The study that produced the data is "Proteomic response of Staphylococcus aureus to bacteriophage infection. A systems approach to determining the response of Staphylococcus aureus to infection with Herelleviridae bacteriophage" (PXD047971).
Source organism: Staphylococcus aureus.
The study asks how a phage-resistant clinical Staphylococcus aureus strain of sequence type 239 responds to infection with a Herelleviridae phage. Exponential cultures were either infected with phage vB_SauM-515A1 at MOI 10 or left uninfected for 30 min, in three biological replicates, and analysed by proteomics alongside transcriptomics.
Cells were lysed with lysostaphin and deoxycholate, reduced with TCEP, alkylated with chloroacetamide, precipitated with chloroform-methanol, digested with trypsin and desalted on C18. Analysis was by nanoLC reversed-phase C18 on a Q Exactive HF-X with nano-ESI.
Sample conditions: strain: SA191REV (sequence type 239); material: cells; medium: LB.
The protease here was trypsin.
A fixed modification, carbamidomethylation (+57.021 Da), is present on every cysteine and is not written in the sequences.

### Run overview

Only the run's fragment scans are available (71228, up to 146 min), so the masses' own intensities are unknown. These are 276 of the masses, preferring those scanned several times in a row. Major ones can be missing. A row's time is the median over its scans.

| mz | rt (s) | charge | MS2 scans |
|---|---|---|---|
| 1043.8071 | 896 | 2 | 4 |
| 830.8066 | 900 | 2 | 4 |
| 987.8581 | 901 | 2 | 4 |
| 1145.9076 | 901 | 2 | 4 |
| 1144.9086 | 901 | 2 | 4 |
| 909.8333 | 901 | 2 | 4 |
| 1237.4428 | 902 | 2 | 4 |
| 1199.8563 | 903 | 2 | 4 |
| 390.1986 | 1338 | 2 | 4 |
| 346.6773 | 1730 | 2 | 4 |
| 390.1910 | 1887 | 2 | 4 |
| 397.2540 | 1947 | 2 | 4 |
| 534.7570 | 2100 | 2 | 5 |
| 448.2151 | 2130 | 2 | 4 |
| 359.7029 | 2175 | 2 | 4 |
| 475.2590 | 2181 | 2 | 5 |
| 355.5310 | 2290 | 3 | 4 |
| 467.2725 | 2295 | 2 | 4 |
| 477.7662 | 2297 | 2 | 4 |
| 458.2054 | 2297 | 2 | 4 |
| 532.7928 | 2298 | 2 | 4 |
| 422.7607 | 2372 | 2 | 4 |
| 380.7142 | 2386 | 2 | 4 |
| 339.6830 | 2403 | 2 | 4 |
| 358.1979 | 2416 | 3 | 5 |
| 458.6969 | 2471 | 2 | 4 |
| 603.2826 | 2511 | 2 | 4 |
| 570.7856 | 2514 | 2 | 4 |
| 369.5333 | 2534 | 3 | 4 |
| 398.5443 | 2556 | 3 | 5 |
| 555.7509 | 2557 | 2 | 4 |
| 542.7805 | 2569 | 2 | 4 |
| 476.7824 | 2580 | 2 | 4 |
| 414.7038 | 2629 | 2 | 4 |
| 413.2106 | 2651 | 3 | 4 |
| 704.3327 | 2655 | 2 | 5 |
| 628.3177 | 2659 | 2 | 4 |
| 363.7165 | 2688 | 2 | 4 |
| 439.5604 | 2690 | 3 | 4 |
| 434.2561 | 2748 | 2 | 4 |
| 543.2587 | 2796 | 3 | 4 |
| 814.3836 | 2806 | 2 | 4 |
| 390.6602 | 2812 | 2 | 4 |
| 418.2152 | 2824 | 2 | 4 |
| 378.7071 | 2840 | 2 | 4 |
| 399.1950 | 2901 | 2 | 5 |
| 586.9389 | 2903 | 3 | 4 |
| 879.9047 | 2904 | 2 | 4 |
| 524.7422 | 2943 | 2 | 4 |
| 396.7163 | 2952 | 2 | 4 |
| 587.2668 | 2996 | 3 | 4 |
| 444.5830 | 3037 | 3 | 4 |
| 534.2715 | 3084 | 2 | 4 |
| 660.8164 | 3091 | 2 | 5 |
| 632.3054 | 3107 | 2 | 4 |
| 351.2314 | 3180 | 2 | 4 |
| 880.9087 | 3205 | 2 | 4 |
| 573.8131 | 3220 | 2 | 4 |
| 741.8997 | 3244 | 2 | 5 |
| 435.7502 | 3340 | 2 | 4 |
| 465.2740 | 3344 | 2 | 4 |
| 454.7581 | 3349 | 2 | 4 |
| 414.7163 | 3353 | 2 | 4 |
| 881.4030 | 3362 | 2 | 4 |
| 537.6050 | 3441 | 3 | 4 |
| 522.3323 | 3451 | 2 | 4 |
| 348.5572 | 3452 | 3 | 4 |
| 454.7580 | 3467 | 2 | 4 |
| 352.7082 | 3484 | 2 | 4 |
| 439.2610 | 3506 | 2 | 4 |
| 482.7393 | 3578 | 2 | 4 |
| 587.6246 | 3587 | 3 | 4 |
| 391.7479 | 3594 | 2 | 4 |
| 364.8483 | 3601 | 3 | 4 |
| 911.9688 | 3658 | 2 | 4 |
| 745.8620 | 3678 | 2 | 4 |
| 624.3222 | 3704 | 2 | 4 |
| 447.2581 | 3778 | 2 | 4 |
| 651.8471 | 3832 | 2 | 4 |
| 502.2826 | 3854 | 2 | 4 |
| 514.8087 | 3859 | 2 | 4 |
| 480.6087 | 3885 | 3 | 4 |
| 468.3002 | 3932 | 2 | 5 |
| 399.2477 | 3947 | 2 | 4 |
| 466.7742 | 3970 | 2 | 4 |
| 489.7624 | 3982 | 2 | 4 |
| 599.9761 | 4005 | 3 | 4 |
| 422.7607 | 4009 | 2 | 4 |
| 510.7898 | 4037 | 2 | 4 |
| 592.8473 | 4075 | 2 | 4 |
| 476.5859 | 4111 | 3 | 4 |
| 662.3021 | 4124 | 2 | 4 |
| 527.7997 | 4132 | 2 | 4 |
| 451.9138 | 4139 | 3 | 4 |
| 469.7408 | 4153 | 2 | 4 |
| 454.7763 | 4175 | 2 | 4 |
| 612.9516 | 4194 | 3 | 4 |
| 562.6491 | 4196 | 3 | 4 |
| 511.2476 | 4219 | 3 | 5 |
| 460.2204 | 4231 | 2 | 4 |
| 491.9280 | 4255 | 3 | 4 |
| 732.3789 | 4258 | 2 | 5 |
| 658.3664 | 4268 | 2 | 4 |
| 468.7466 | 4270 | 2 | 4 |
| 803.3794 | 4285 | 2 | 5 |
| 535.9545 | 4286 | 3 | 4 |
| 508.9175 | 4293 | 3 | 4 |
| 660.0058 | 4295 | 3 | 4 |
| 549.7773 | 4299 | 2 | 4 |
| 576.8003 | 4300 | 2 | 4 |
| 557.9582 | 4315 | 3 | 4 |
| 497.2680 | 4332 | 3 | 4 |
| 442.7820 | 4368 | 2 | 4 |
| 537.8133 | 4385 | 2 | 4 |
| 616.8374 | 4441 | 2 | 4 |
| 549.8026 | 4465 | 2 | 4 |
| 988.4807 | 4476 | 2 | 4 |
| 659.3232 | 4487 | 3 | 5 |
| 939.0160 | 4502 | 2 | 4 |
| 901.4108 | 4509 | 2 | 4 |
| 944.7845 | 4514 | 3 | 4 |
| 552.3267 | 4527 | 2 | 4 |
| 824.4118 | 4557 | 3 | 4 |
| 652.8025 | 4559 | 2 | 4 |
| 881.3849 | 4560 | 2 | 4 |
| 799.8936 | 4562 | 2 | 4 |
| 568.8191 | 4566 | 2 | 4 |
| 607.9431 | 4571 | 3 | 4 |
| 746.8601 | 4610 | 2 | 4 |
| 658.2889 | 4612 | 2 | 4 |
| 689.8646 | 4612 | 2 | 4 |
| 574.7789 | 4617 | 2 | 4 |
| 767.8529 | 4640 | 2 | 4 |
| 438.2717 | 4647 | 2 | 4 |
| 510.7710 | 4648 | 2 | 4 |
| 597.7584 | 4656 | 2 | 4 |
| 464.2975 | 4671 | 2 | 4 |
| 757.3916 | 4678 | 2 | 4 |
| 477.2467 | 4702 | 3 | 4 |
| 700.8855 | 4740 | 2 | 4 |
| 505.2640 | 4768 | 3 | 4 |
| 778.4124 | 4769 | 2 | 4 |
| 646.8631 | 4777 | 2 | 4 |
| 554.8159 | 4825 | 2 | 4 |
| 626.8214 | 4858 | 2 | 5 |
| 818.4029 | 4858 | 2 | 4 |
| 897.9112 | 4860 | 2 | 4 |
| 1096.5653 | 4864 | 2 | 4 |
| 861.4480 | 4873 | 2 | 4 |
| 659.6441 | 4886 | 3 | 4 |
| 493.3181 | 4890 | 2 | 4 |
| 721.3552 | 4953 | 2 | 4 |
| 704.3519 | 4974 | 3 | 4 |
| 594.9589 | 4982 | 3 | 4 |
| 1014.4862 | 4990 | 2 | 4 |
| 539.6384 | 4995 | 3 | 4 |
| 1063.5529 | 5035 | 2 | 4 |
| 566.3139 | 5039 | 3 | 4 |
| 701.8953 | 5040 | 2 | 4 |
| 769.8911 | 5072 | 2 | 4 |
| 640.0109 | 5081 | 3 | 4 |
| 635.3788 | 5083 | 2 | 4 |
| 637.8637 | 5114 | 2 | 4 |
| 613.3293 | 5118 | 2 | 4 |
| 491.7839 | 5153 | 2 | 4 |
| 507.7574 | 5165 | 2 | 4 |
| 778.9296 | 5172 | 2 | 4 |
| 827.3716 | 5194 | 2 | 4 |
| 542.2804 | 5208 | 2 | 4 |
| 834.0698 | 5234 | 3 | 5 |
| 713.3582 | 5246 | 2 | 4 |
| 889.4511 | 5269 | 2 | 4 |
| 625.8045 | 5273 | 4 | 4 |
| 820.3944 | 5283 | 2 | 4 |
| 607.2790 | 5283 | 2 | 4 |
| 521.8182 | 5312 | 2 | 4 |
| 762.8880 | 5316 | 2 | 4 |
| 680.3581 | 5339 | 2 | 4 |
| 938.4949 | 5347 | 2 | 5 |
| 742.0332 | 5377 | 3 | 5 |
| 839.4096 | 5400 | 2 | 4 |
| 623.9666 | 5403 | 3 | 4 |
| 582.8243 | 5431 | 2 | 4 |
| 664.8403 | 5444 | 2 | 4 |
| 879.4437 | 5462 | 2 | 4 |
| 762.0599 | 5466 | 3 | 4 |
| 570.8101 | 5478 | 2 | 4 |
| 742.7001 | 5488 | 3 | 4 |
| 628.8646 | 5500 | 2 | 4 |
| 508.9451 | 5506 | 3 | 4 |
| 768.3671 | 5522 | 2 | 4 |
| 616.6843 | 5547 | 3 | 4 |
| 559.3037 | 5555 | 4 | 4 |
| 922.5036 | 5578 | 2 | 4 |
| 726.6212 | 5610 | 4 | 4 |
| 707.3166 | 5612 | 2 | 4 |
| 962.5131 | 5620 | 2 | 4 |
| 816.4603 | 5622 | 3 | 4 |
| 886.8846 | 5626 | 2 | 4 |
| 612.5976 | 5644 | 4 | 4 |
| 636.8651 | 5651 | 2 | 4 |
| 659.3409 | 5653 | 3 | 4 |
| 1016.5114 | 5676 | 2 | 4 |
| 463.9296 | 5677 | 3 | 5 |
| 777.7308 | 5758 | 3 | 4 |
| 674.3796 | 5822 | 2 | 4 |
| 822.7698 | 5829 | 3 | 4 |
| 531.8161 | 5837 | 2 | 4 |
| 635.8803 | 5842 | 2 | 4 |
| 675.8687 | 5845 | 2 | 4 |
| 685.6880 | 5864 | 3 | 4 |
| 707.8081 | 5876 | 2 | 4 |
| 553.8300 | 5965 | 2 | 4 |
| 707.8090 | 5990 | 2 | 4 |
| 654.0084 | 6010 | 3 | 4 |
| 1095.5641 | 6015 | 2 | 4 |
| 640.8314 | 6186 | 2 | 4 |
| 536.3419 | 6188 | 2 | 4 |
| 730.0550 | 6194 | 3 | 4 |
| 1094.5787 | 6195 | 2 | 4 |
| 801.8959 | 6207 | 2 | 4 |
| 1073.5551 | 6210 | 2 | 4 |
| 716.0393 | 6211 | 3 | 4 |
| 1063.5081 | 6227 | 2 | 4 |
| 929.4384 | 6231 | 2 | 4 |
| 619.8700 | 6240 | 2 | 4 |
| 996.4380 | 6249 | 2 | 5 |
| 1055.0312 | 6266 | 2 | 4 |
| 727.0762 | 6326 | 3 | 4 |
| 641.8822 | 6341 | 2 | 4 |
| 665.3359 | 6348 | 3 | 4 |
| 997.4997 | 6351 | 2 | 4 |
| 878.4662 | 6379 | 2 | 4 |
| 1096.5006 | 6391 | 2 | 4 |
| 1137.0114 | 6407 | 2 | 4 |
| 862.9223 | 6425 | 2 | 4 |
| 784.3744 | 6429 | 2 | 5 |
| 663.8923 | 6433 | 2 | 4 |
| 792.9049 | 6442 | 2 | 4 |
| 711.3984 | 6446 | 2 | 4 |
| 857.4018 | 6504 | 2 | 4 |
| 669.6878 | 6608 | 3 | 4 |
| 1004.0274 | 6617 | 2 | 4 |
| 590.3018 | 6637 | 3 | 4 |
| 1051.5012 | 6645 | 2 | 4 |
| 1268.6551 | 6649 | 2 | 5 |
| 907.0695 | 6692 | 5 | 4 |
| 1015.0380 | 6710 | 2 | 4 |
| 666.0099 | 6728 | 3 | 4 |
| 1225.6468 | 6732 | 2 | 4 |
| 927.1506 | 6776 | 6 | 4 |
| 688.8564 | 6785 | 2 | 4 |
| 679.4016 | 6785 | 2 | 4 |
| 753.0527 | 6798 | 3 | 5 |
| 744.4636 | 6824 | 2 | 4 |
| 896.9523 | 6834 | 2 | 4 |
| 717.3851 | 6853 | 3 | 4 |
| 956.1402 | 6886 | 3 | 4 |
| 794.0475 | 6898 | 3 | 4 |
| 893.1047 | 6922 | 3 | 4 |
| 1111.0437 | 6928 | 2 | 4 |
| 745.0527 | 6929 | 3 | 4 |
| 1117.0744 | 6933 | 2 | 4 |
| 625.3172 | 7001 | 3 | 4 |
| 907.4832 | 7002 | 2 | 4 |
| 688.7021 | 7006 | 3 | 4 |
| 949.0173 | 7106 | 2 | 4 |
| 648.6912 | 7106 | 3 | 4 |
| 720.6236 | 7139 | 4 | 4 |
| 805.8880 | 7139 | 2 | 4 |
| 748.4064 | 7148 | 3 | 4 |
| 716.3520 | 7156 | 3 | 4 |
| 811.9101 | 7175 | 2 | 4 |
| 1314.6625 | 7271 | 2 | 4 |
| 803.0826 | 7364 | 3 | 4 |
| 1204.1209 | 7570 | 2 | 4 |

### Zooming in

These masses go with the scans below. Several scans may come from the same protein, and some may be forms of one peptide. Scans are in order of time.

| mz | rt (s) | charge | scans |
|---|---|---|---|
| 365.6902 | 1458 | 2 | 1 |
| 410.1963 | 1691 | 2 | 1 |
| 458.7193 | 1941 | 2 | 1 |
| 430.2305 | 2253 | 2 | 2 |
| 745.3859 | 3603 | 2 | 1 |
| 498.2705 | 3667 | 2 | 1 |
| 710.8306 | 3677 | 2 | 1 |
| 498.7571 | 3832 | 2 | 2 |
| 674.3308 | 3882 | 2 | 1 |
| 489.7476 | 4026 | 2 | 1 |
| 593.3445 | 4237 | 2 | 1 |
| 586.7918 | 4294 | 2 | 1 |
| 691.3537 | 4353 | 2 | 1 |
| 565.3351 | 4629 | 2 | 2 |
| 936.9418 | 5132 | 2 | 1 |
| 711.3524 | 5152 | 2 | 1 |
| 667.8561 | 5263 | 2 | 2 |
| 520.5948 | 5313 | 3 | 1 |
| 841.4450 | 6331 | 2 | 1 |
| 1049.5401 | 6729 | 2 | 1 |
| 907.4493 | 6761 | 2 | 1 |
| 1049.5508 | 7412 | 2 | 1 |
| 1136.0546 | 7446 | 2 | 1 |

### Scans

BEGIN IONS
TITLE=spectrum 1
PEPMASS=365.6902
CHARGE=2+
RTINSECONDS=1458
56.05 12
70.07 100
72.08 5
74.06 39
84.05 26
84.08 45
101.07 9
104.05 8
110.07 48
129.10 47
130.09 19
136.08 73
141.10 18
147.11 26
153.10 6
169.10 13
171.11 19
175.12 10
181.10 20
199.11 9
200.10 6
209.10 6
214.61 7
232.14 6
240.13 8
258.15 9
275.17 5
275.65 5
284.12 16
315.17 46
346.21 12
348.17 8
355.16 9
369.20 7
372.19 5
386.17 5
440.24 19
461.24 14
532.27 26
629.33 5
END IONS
Proposed sequence: TPADAQK (near certain)
Assigned peaks: 70.07: P immonium; 74.06: a1; 84.05: Q-NH3 immonium; 84.08: K-NH3 immonium; 101.07: Q immonium; 129.10: y1-H2O; 130.09: y1-NH3; 141.10: internal PA-CO; 147.11: y1; 169.10: internal PA; 171.11: a2; 181.10: b2-H2O; 199.11: b2; 200.10: internal AQ; 258.15: y2-NH3; 275.17: y2; 284.12: internal PAD; 315.17: y6++; 346.21: y3; 355.16: internal PADA; 386.17: internal ADAQ; 461.24: y4; 532.27: y5; 629.33: y6

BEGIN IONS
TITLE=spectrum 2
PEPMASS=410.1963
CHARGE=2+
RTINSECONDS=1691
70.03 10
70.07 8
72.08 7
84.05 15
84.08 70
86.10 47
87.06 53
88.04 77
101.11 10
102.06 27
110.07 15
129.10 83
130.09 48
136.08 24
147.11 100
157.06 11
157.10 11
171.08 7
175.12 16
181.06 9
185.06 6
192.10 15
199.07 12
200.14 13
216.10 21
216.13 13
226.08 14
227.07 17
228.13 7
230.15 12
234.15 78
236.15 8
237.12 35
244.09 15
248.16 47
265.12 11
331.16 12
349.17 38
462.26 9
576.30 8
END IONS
Proposed sequence: NENIDSK (near certain)
Assigned peaks: 84.05: E-H2O immonium; 84.08: K-NH3 immonium; 86.10: L/I immonium; 87.06: a1; 88.04: D immonium; 101.11: K immonium; 102.06: E immonium; 129.10: y1-H2O; 130.09: y1-NH3; 147.11: y1; 200.14: internal NI-CO; 216.10: a2; 216.13: y2-H2O; 226.08: b2-H2O; 227.07: b2-NH3; 228.13: internal NI; 234.15: y2; 244.09: b2; 331.16: y3-H2O; 349.17: y3; 462.26: y4; 576.30: y5

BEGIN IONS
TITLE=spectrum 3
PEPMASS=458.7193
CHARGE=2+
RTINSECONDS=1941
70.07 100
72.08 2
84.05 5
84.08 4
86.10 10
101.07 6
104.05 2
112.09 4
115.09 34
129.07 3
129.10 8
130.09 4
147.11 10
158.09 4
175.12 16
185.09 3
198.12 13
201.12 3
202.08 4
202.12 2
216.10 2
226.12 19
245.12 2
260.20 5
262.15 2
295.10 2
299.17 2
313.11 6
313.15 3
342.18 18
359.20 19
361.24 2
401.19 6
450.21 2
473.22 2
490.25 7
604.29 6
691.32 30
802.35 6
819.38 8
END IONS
Proposed sequence: PQSNMPSR (near certain)
Assigned peaks: 70.07: P immonium; 84.05: Q-NH3 immonium; 101.07: Q immonium; 104.05: M immonium; 112.09: R-NH3 immonium; 158.09: y1-NH3; 175.12: y1; 185.09: internal PS; 198.12: a2; 202.08: internal SN; 216.10: internal QS; 226.12: b2; 245.12: y2-NH3; 262.15: y2; 313.15: b3; 342.18: y3-NH3; 359.20: y3; 401.19: y7-H2O++; 450.21: precursor-NH3++; 473.22: y4-NH3; 490.25: y4; 604.29: y5; 691.32: y6; 802.35: y7-NH3; 819.38: y7

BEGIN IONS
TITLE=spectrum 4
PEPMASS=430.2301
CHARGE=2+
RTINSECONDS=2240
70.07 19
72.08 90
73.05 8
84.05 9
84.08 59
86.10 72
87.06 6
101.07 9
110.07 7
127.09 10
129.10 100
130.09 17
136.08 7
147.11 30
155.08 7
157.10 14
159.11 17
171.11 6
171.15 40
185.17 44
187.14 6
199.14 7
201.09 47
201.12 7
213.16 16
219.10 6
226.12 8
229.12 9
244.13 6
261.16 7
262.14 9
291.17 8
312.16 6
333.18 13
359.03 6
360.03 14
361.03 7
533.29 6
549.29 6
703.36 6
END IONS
Proposed sequence: GVGPSSVEK (very likely)
Assigned peaks: 70.07: P immonium; 72.08: V immonium; 84.05: E-H2O immonium; 84.08: K-NH3 immonium; 129.10: a2; 130.09: y1-NH3; 147.11: y1; 157.10: b2; 549.29: y5; 703.36: y7

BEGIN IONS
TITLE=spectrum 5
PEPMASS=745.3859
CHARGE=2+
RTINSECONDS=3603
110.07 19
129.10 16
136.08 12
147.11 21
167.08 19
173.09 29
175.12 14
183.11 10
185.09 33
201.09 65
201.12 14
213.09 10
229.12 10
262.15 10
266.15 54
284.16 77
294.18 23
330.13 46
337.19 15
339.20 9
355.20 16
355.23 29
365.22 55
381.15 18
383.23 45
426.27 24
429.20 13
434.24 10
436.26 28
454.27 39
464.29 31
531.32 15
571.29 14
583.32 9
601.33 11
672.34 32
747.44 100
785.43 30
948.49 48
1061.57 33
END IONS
Proposed sequence: AEEVLYITHATSR (near certain)
Assigned peaks: 110.07: H immonium; 136.08: Y immonium; 173.09: a2; 175.12: y1; 201.09: b2; 262.15: y2; 330.13: b3; 429.20: b4; 434.24: y4; 571.29: y5; 672.34: y6; 785.43: y7; 948.49: y8; 1061.57: y9

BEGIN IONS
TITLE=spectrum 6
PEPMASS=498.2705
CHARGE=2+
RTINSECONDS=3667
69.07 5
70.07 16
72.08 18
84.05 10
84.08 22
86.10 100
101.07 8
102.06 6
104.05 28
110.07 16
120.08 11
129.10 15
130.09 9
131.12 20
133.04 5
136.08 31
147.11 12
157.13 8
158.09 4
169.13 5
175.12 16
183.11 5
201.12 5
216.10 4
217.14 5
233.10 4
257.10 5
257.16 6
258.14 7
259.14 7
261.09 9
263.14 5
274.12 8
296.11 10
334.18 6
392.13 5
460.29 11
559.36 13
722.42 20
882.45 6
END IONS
Proposed sequence: ICYVAITR (near certain)
Assigned peaks: 72.08: V immonium; 86.10: L/I immonium; 133.04: C(cam) immonium; 136.08: Y immonium; 158.09: y1-NH3; 175.12: y1; 259.14: y2-NH3; 263.14: internal YV; 274.12: b2; 334.18: internal YVA; 460.29: y4; 559.36: y5; 722.42: y6; 882.45: y7

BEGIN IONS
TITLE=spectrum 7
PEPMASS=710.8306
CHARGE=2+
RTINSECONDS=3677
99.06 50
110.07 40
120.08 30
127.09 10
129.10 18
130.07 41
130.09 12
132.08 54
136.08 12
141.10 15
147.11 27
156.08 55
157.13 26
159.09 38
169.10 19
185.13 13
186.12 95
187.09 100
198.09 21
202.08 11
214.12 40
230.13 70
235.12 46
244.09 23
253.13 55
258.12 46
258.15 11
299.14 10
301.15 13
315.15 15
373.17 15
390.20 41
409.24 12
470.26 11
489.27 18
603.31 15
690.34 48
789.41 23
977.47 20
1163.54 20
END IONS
Proposed sequence: AWGEGMVSNVNEK (near certain)
Assigned peaks: 129.10: y1-H2O; 130.09: y1-NH3; 147.11: y1; 159.09: W immonium; 230.13: a2; 244.09: internal GEG; 258.12: b2; 258.15: y2-H2O; 301.15: internal VSN; 315.15: b3; 373.17: y3-NH3; 390.20: y3; 489.27: y4; 603.31: y5; 690.34: y6; 789.41: y7; 977.47: y9; 1163.54: y11

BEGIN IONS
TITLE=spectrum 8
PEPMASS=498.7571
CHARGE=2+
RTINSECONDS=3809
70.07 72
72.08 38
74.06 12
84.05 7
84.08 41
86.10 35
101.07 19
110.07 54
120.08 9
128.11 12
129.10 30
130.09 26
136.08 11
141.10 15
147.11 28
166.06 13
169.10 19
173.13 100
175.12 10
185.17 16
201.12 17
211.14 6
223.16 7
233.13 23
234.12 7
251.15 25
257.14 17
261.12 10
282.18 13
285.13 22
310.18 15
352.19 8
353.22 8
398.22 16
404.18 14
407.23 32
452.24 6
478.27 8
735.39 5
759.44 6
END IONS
Proposed sequence: not identified

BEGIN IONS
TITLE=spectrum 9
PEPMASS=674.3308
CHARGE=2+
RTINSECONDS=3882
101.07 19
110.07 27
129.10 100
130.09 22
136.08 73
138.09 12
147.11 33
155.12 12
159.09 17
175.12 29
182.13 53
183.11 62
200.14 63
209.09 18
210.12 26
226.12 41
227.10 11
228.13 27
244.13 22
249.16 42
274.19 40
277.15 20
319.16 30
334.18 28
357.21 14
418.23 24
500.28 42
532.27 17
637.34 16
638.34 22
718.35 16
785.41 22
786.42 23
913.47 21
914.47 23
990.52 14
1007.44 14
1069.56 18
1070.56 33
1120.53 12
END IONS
Proposed sequence: QVLSSDWNVGDK (near certain)
Assigned peaks: 101.07: a1; 129.10: y1-H2O; 130.09: y1-NH3; 147.11: y1; 159.09: W immonium; 200.14: a2; 210.12: b2-H2O; 228.13: b2; 244.13: y2-H2O; 319.16: y3; 418.23: y4; 532.27: y5; 718.35: y6; 1007.44: y9; 1120.53: y10

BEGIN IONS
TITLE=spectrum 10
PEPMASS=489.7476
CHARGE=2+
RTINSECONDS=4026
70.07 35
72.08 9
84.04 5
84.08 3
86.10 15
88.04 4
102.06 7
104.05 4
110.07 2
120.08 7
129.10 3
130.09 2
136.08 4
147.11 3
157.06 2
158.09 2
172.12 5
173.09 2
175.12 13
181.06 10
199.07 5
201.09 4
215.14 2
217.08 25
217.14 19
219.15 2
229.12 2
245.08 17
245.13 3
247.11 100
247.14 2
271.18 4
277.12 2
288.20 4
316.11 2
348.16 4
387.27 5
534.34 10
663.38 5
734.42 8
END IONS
Proposed sequence: DEAEFVIR (near certain)
Assigned peaks: 72.08: V immonium; 84.04: E-H2O immonium; 86.10: L/I immonium; 88.04: a1; 102.06: E immonium; 120.08: F immonium; 158.09: y1-NH3; 175.12: y1; 217.08: a2; 245.08: b2; 271.18: y2-NH3; 288.20: y2; 316.11: b3; 348.16: internal AEF; 387.27: y3; 534.34: y4; 663.38: y5; 734.42: y6

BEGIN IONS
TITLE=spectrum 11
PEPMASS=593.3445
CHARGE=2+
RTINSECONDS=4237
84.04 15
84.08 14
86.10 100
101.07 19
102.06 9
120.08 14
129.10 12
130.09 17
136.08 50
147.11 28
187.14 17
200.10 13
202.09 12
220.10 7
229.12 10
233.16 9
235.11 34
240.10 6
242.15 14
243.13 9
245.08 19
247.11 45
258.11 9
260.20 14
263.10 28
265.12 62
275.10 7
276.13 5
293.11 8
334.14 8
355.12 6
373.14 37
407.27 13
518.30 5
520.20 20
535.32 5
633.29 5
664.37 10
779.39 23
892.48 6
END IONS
Proposed sequence: TILNAANEVIK (toss-up)
Assigned peaks: 84.04: E-H2O immonium; 84.08: K-NH3 immonium; 86.10: L/I immonium; 102.06: E immonium; 129.10: y1-H2O; 130.09: y1-NH3; 147.11: y1; 187.14: a2; 260.20: y2

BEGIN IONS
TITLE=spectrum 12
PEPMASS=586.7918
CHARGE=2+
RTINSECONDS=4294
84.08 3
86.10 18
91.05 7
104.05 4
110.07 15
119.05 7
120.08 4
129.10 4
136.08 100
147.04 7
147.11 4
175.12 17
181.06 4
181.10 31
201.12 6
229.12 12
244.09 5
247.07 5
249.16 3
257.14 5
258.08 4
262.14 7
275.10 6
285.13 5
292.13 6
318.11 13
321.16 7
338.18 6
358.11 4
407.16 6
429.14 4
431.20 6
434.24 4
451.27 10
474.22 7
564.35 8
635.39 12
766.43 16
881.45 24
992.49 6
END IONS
Proposed sequence: YQDMAILYR (near certain)
Assigned peaks: 86.10: L/I immonium; 104.05: M immonium; 136.08: Y immonium; 175.12: y1; 244.09: internal QD; 247.07: internal DM; 275.10: b2-NH3; 292.13: b2; 318.11: internal DMA; 321.16: y2-NH3; 338.18: y2; 407.16: b3; 431.20: internal DMAI; 434.24: y3-NH3; 451.27: y3; 564.35: y4; 635.39: y5; 766.43: y6; 881.45: y7; 992.49: y8-NH3

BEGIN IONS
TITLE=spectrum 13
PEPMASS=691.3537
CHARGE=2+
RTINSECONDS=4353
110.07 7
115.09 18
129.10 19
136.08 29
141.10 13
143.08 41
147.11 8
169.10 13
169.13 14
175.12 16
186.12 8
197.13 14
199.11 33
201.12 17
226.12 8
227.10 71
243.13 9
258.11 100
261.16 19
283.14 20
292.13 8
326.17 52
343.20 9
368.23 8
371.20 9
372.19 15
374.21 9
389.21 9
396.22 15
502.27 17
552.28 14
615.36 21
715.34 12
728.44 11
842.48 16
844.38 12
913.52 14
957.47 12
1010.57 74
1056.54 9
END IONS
Proposed sequence: VPEVLEYYQNK (near certain)
Assigned peaks: 129.10: y1-H2O; 136.08: Y immonium; 147.11: y1; 169.13: a2; 197.13: b2; 261.16: y2; 326.17: b3; 371.20: y3-H2O; 372.19: y3-NH3; 389.21: y3; 552.28: y4; 715.34: y5; 844.38: y6; 957.47: y7; 1056.54: y8
Another precursor seems to contribute: AADLPANLIQAQR (2+), giving 143.08: b2; 175.12: y1; 258.11: b3; 374.21: y3; 502.27: y4; 615.36: y5; 728.44: y6; 842.48: y7; 913.52: y8; 1010.57: y9

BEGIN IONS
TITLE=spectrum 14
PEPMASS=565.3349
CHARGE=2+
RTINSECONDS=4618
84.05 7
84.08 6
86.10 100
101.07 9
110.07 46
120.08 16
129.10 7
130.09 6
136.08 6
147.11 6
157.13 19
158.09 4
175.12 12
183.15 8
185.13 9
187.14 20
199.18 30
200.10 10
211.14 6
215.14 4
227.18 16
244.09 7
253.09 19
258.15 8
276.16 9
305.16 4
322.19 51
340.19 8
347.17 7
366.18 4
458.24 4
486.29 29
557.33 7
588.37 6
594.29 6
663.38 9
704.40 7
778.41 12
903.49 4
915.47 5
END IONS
Proposed sequence: LLAQFAPIEK (near certain)
Assigned peaks: 84.05: E-H2O immonium; 84.08: K-NH3 immonium; 86.10: L/I immonium; 101.07: Q immonium; 120.08: F immonium; 129.10: y1-H2O; 130.09: y1-NH3; 147.11: y1; 157.13: internal LA-CO; 183.15: internal PI-CO; 185.13: internal LA; 199.18: a2; 200.10: internal AQ; 211.14: internal PI; 227.18: b2; 258.15: y2-H2O; 276.16: y2; 340.19: internal PIE; 347.17: internal AQF; 486.29: y4; 557.33: y5; 704.40: y6; 903.49: y8

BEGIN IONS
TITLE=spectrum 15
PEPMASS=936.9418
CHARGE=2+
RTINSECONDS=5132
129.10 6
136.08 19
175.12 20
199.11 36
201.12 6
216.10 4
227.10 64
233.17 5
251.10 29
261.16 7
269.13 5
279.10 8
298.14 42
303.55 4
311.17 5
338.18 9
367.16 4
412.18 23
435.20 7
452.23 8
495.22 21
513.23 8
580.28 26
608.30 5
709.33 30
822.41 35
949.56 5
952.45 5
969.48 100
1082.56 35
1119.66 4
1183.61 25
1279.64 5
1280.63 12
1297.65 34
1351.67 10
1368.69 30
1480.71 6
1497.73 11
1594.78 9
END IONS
Proposed sequence: DYPEANTIFLEQNYR (near certain)
Assigned peaks: 136.08: Y immonium; 175.12: y1; 199.11: internal PE-CO; 216.10: internal NT; 227.10: internal PE; 233.17: internal IF-CO; 251.10: a2; 261.16: internal IF; 279.10: b2; 298.14: internal PEA; 338.18: y2; 412.18: internal PEAN; 435.20: y3-NH3; 452.23: y3; 513.23: internal PEANT; 580.28: y4; 709.33: y5; 822.41: y6; 952.45: y7-NH3; 969.48: y7; 1082.56: y8; 1183.61: y9; 1279.64: y10-H2O; 1280.63: y10-NH3; 1297.65: y10; 1351.67: y11-NH3; 1368.69: y11; 1480.71: y12-NH3; 1497.73: y12; 1594.78: y13

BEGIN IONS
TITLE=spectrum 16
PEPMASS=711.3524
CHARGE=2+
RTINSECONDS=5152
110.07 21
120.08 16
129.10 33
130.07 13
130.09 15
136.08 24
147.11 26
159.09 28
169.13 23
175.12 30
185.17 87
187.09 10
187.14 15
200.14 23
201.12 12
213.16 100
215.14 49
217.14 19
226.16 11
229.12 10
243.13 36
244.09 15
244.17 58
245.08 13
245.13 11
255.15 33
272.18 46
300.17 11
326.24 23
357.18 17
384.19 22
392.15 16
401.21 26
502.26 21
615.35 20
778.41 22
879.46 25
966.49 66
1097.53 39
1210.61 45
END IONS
Proposed sequence: LENIDEFMSVPK (very likely)
Assigned peaks: 120.08: F immonium; 129.10: y1-H2O; 130.09: y1-NH3; 147.11: y1; 215.14: a2; 226.16: y2-H2O; 243.13: b2; 244.17: y2; 357.18: b3

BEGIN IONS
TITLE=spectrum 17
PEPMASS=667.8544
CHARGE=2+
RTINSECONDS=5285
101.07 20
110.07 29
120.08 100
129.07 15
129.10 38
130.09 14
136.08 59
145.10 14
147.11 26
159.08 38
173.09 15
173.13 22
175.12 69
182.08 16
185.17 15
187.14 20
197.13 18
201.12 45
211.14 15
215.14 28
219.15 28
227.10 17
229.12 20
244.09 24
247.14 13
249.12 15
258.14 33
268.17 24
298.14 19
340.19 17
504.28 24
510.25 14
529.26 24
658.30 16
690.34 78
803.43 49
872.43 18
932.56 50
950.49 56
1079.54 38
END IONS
Proposed sequence: GADIQNILSFEK (very likely)
Assigned peaks: 101.07: a2; 120.08: F immonium; 129.07: b2; 129.10: y1-H2O; 130.09: y1-NH3; 147.11: y1; 244.09: b3; 258.14: y2-H2O; 510.25: y4

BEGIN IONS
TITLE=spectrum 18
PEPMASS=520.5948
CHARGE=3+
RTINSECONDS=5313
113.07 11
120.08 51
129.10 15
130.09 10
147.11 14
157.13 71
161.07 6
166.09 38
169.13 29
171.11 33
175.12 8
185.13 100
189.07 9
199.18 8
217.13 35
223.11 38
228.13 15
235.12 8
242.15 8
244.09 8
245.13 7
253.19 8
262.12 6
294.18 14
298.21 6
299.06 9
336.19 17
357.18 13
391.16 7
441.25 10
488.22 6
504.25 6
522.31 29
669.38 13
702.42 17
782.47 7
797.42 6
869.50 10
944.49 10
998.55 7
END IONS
Proposed sequence: IMGMEESLFPHIR (near certain)
Assigned peaks: 120.08: F immonium; 175.12: y1; 217.13: a2; 245.13: b2; 522.31: y4; 669.38: y5; 782.47: y6; 869.50: y7; 998.55: y8

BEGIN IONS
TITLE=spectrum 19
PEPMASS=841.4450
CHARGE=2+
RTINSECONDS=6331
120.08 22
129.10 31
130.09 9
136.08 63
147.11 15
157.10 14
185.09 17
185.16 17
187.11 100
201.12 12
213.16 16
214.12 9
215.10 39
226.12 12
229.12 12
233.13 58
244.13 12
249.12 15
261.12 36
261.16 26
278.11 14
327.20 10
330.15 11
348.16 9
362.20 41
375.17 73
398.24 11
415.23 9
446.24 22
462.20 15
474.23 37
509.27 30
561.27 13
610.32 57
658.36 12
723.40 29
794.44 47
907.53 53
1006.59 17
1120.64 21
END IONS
Proposed sequence: DVSPYNVLAITFTNK (near certain)
Assigned peaks: 120.08: F immonium; 129.10: y1-H2O; 130.09: y1-NH3; 136.08: Y immonium; 147.11: y1; 157.10: internal SP-CO; 185.09: internal SP; 185.16: internal VL-CO; 187.11: a2; 213.16: internal VL; 214.12: internal NV; 215.10: b2; 233.13: internal PY-CO; 244.13: y2-NH3; 249.12: internal TF; 261.12: internal PY; 261.16: y2; 278.11: internal YN; 327.20: internal NVL; 330.15: internal SPY-H2O; 348.16: internal SPY; 362.20: y3; 375.17: internal PYN; 398.24: internal NVLA; 462.20: internal SPYN; 474.23: internal PYNV; 509.27: y4; 610.32: y5; 658.36: internal PYNVLA; 723.40: y6; 794.44: y7; 907.53: y8; 1006.59: y9; 1120.64: y10

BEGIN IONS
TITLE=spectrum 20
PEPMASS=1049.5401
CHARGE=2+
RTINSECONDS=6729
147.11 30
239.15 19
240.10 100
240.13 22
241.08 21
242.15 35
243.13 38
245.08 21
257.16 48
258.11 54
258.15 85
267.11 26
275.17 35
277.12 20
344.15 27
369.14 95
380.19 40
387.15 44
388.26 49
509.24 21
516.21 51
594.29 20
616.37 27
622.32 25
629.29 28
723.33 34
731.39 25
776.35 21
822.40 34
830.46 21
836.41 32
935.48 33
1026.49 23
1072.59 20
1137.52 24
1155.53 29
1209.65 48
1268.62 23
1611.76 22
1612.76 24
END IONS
Proposed sequence: EQEFLEIHEIVDEVLQK (near certain)
Assigned peaks: 147.11: y1; 240.10: b2-H2O; 241.08: b2-NH3; 242.15: internal LQ; 243.13: internal LE; 245.08: internal DE; 257.16: y2-H2O; 258.11: b2; 258.15: y2-NH3; 267.11: internal HE; 275.17: y2; 277.12: internal EF; 344.15: internal VDE; 369.14: b3-H2O; 380.19: internal EIH; 387.15: b3; 388.26: y3; 509.24: internal EIHE; 516.21: b4-H2O; 616.37: y5; 629.29: b5-H2O; 731.39: y6; 776.35: b6; 830.46: y7; 1026.49: b8; 1072.59: y9; 1137.52: b9-H2O; 1155.53: b9; 1209.65: y10; 1268.62: b10; 1611.76: b13; 1612.76: b13 13C

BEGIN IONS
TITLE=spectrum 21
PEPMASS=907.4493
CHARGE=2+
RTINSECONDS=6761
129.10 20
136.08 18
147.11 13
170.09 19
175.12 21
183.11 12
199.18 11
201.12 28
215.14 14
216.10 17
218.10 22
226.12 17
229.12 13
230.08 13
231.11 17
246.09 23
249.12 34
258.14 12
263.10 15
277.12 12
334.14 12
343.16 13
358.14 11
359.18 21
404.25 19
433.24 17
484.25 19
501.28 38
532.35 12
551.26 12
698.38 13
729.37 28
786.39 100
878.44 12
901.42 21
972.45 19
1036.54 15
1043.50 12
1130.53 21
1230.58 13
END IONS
Proposed sequence: ISMFDALGEADFIGLSK (likely)
Assigned peaks: 129.10: y1-H2O; 147.11: y1; 183.11: b2-H2O; 201.12: b2; 404.25: y4; 1036.54: y10

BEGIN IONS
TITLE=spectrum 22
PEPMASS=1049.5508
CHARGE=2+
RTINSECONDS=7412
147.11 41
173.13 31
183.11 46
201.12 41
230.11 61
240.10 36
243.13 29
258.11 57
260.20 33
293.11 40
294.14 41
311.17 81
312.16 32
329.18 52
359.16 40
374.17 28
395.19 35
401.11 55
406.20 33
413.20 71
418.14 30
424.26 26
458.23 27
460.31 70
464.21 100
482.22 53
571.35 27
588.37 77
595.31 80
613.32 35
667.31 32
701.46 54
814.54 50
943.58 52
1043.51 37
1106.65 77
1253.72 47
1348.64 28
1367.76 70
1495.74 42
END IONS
Proposed sequence: VTQECLNFYELIQSLIK (near certain)
Assigned peaks: 147.11: y1; 173.13: a2; 183.11: b2-H2O; 201.12: b2; 230.11: internal TQ; 240.10: internal QE-H2O; 243.13: internal EL; 258.11: internal QE; 260.20: y2; 293.11: internal YE; 311.17: b3-H2O; 312.16: b3-NH3; 329.18: b3; 359.16: internal TQE; 406.20: internal YEL; 418.14: internal QEC; 458.23: b4; 460.31: y4; 571.35: y5-NH3; 588.37: y5; 701.46: y6; 814.54: y7; 943.58: y8; 1106.65: y9; 1253.72: y10; 1367.76: y11

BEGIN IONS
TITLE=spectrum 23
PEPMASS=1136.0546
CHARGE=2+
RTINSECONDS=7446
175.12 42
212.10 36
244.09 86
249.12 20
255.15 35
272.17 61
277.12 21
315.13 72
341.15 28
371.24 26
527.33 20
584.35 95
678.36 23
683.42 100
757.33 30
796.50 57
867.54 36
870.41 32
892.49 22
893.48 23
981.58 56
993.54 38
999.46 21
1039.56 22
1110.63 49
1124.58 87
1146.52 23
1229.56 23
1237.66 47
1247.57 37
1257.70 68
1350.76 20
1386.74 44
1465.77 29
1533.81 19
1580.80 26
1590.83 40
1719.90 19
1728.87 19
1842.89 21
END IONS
Proposed sequence: NEALDFDDLIMTTINLFER as its M+1 isotope (near certain)
Assigned peaks: 175.12: y1; 244.09: b2; 315.13: b3; 678.36: y5; 892.49: y7; 893.48: y7 13C; 993.54: y8; 1124.58: y9; 1146.52: b10; 1237.66: y10; 1350.76: y11; 1465.77: y12; 1580.80: y13; 1842.89: y15

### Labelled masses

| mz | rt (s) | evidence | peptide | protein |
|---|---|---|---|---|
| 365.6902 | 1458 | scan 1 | TPADAQK | pcrA |
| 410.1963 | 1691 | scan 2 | NENIDSK | pcrA |
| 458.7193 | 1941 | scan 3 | PQSNMPSR | pcrA |
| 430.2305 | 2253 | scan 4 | GVGPSSVEK | pcrA |
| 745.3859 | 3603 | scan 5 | AEEVLYITHATSR | pcrA |
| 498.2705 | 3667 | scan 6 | ICYVAITR | pcrA |
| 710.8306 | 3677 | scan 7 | AWGEGMVSNVNEK | pcrA |
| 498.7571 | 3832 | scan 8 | not assigned | - |
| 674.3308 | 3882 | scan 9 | QVLSSDWNVGDK | a variant or close relative of pcrA |
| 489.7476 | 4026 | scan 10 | DEAEFVIR | pcrA |
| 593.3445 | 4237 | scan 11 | TILNAANEVIK (uncertain) | pcrA, if the peptide is right |
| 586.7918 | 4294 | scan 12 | YQDMAILYR | pcrA |
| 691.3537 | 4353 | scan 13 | VPEVLEYYQNK | pcrA |
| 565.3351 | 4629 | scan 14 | LLAQFAPIEK | pcrA |
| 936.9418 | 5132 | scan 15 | DYPEANTIFLEQNYR | pcrA |
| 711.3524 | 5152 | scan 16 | LENIDEFMSVPK | pcrA |
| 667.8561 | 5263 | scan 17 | GADIQNILSFEK | pcrA |
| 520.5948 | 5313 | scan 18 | IMGMEESLFPHIR | pcrA |
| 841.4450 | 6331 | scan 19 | DVSPYNVLAITFTNK | pcrA |
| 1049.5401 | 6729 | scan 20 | EQEFLEIHEIVDEVLQK | pcrA |
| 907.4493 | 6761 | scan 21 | ISMFDALGEADFIGLSK (uncertain) | pcrA, if the peptide is right |
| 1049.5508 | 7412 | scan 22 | VTQECLNFYELIQSLIK | pcrA |
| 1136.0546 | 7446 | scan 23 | NEALDFDDLIMTTINLFER as its M+1 isotope | pcrA |

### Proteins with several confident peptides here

- Scans 1, 2, 3, 4, 5, 6, 7, 9, 10, 12, 13, 14, 15, 16, 17, 18, 19, 20, 22 and 23: 20 peptides of ATP-dependent DNA helicase PcrA (pcrA, P64318) or of its close relatives. Scans 11 and 21 may belong here too.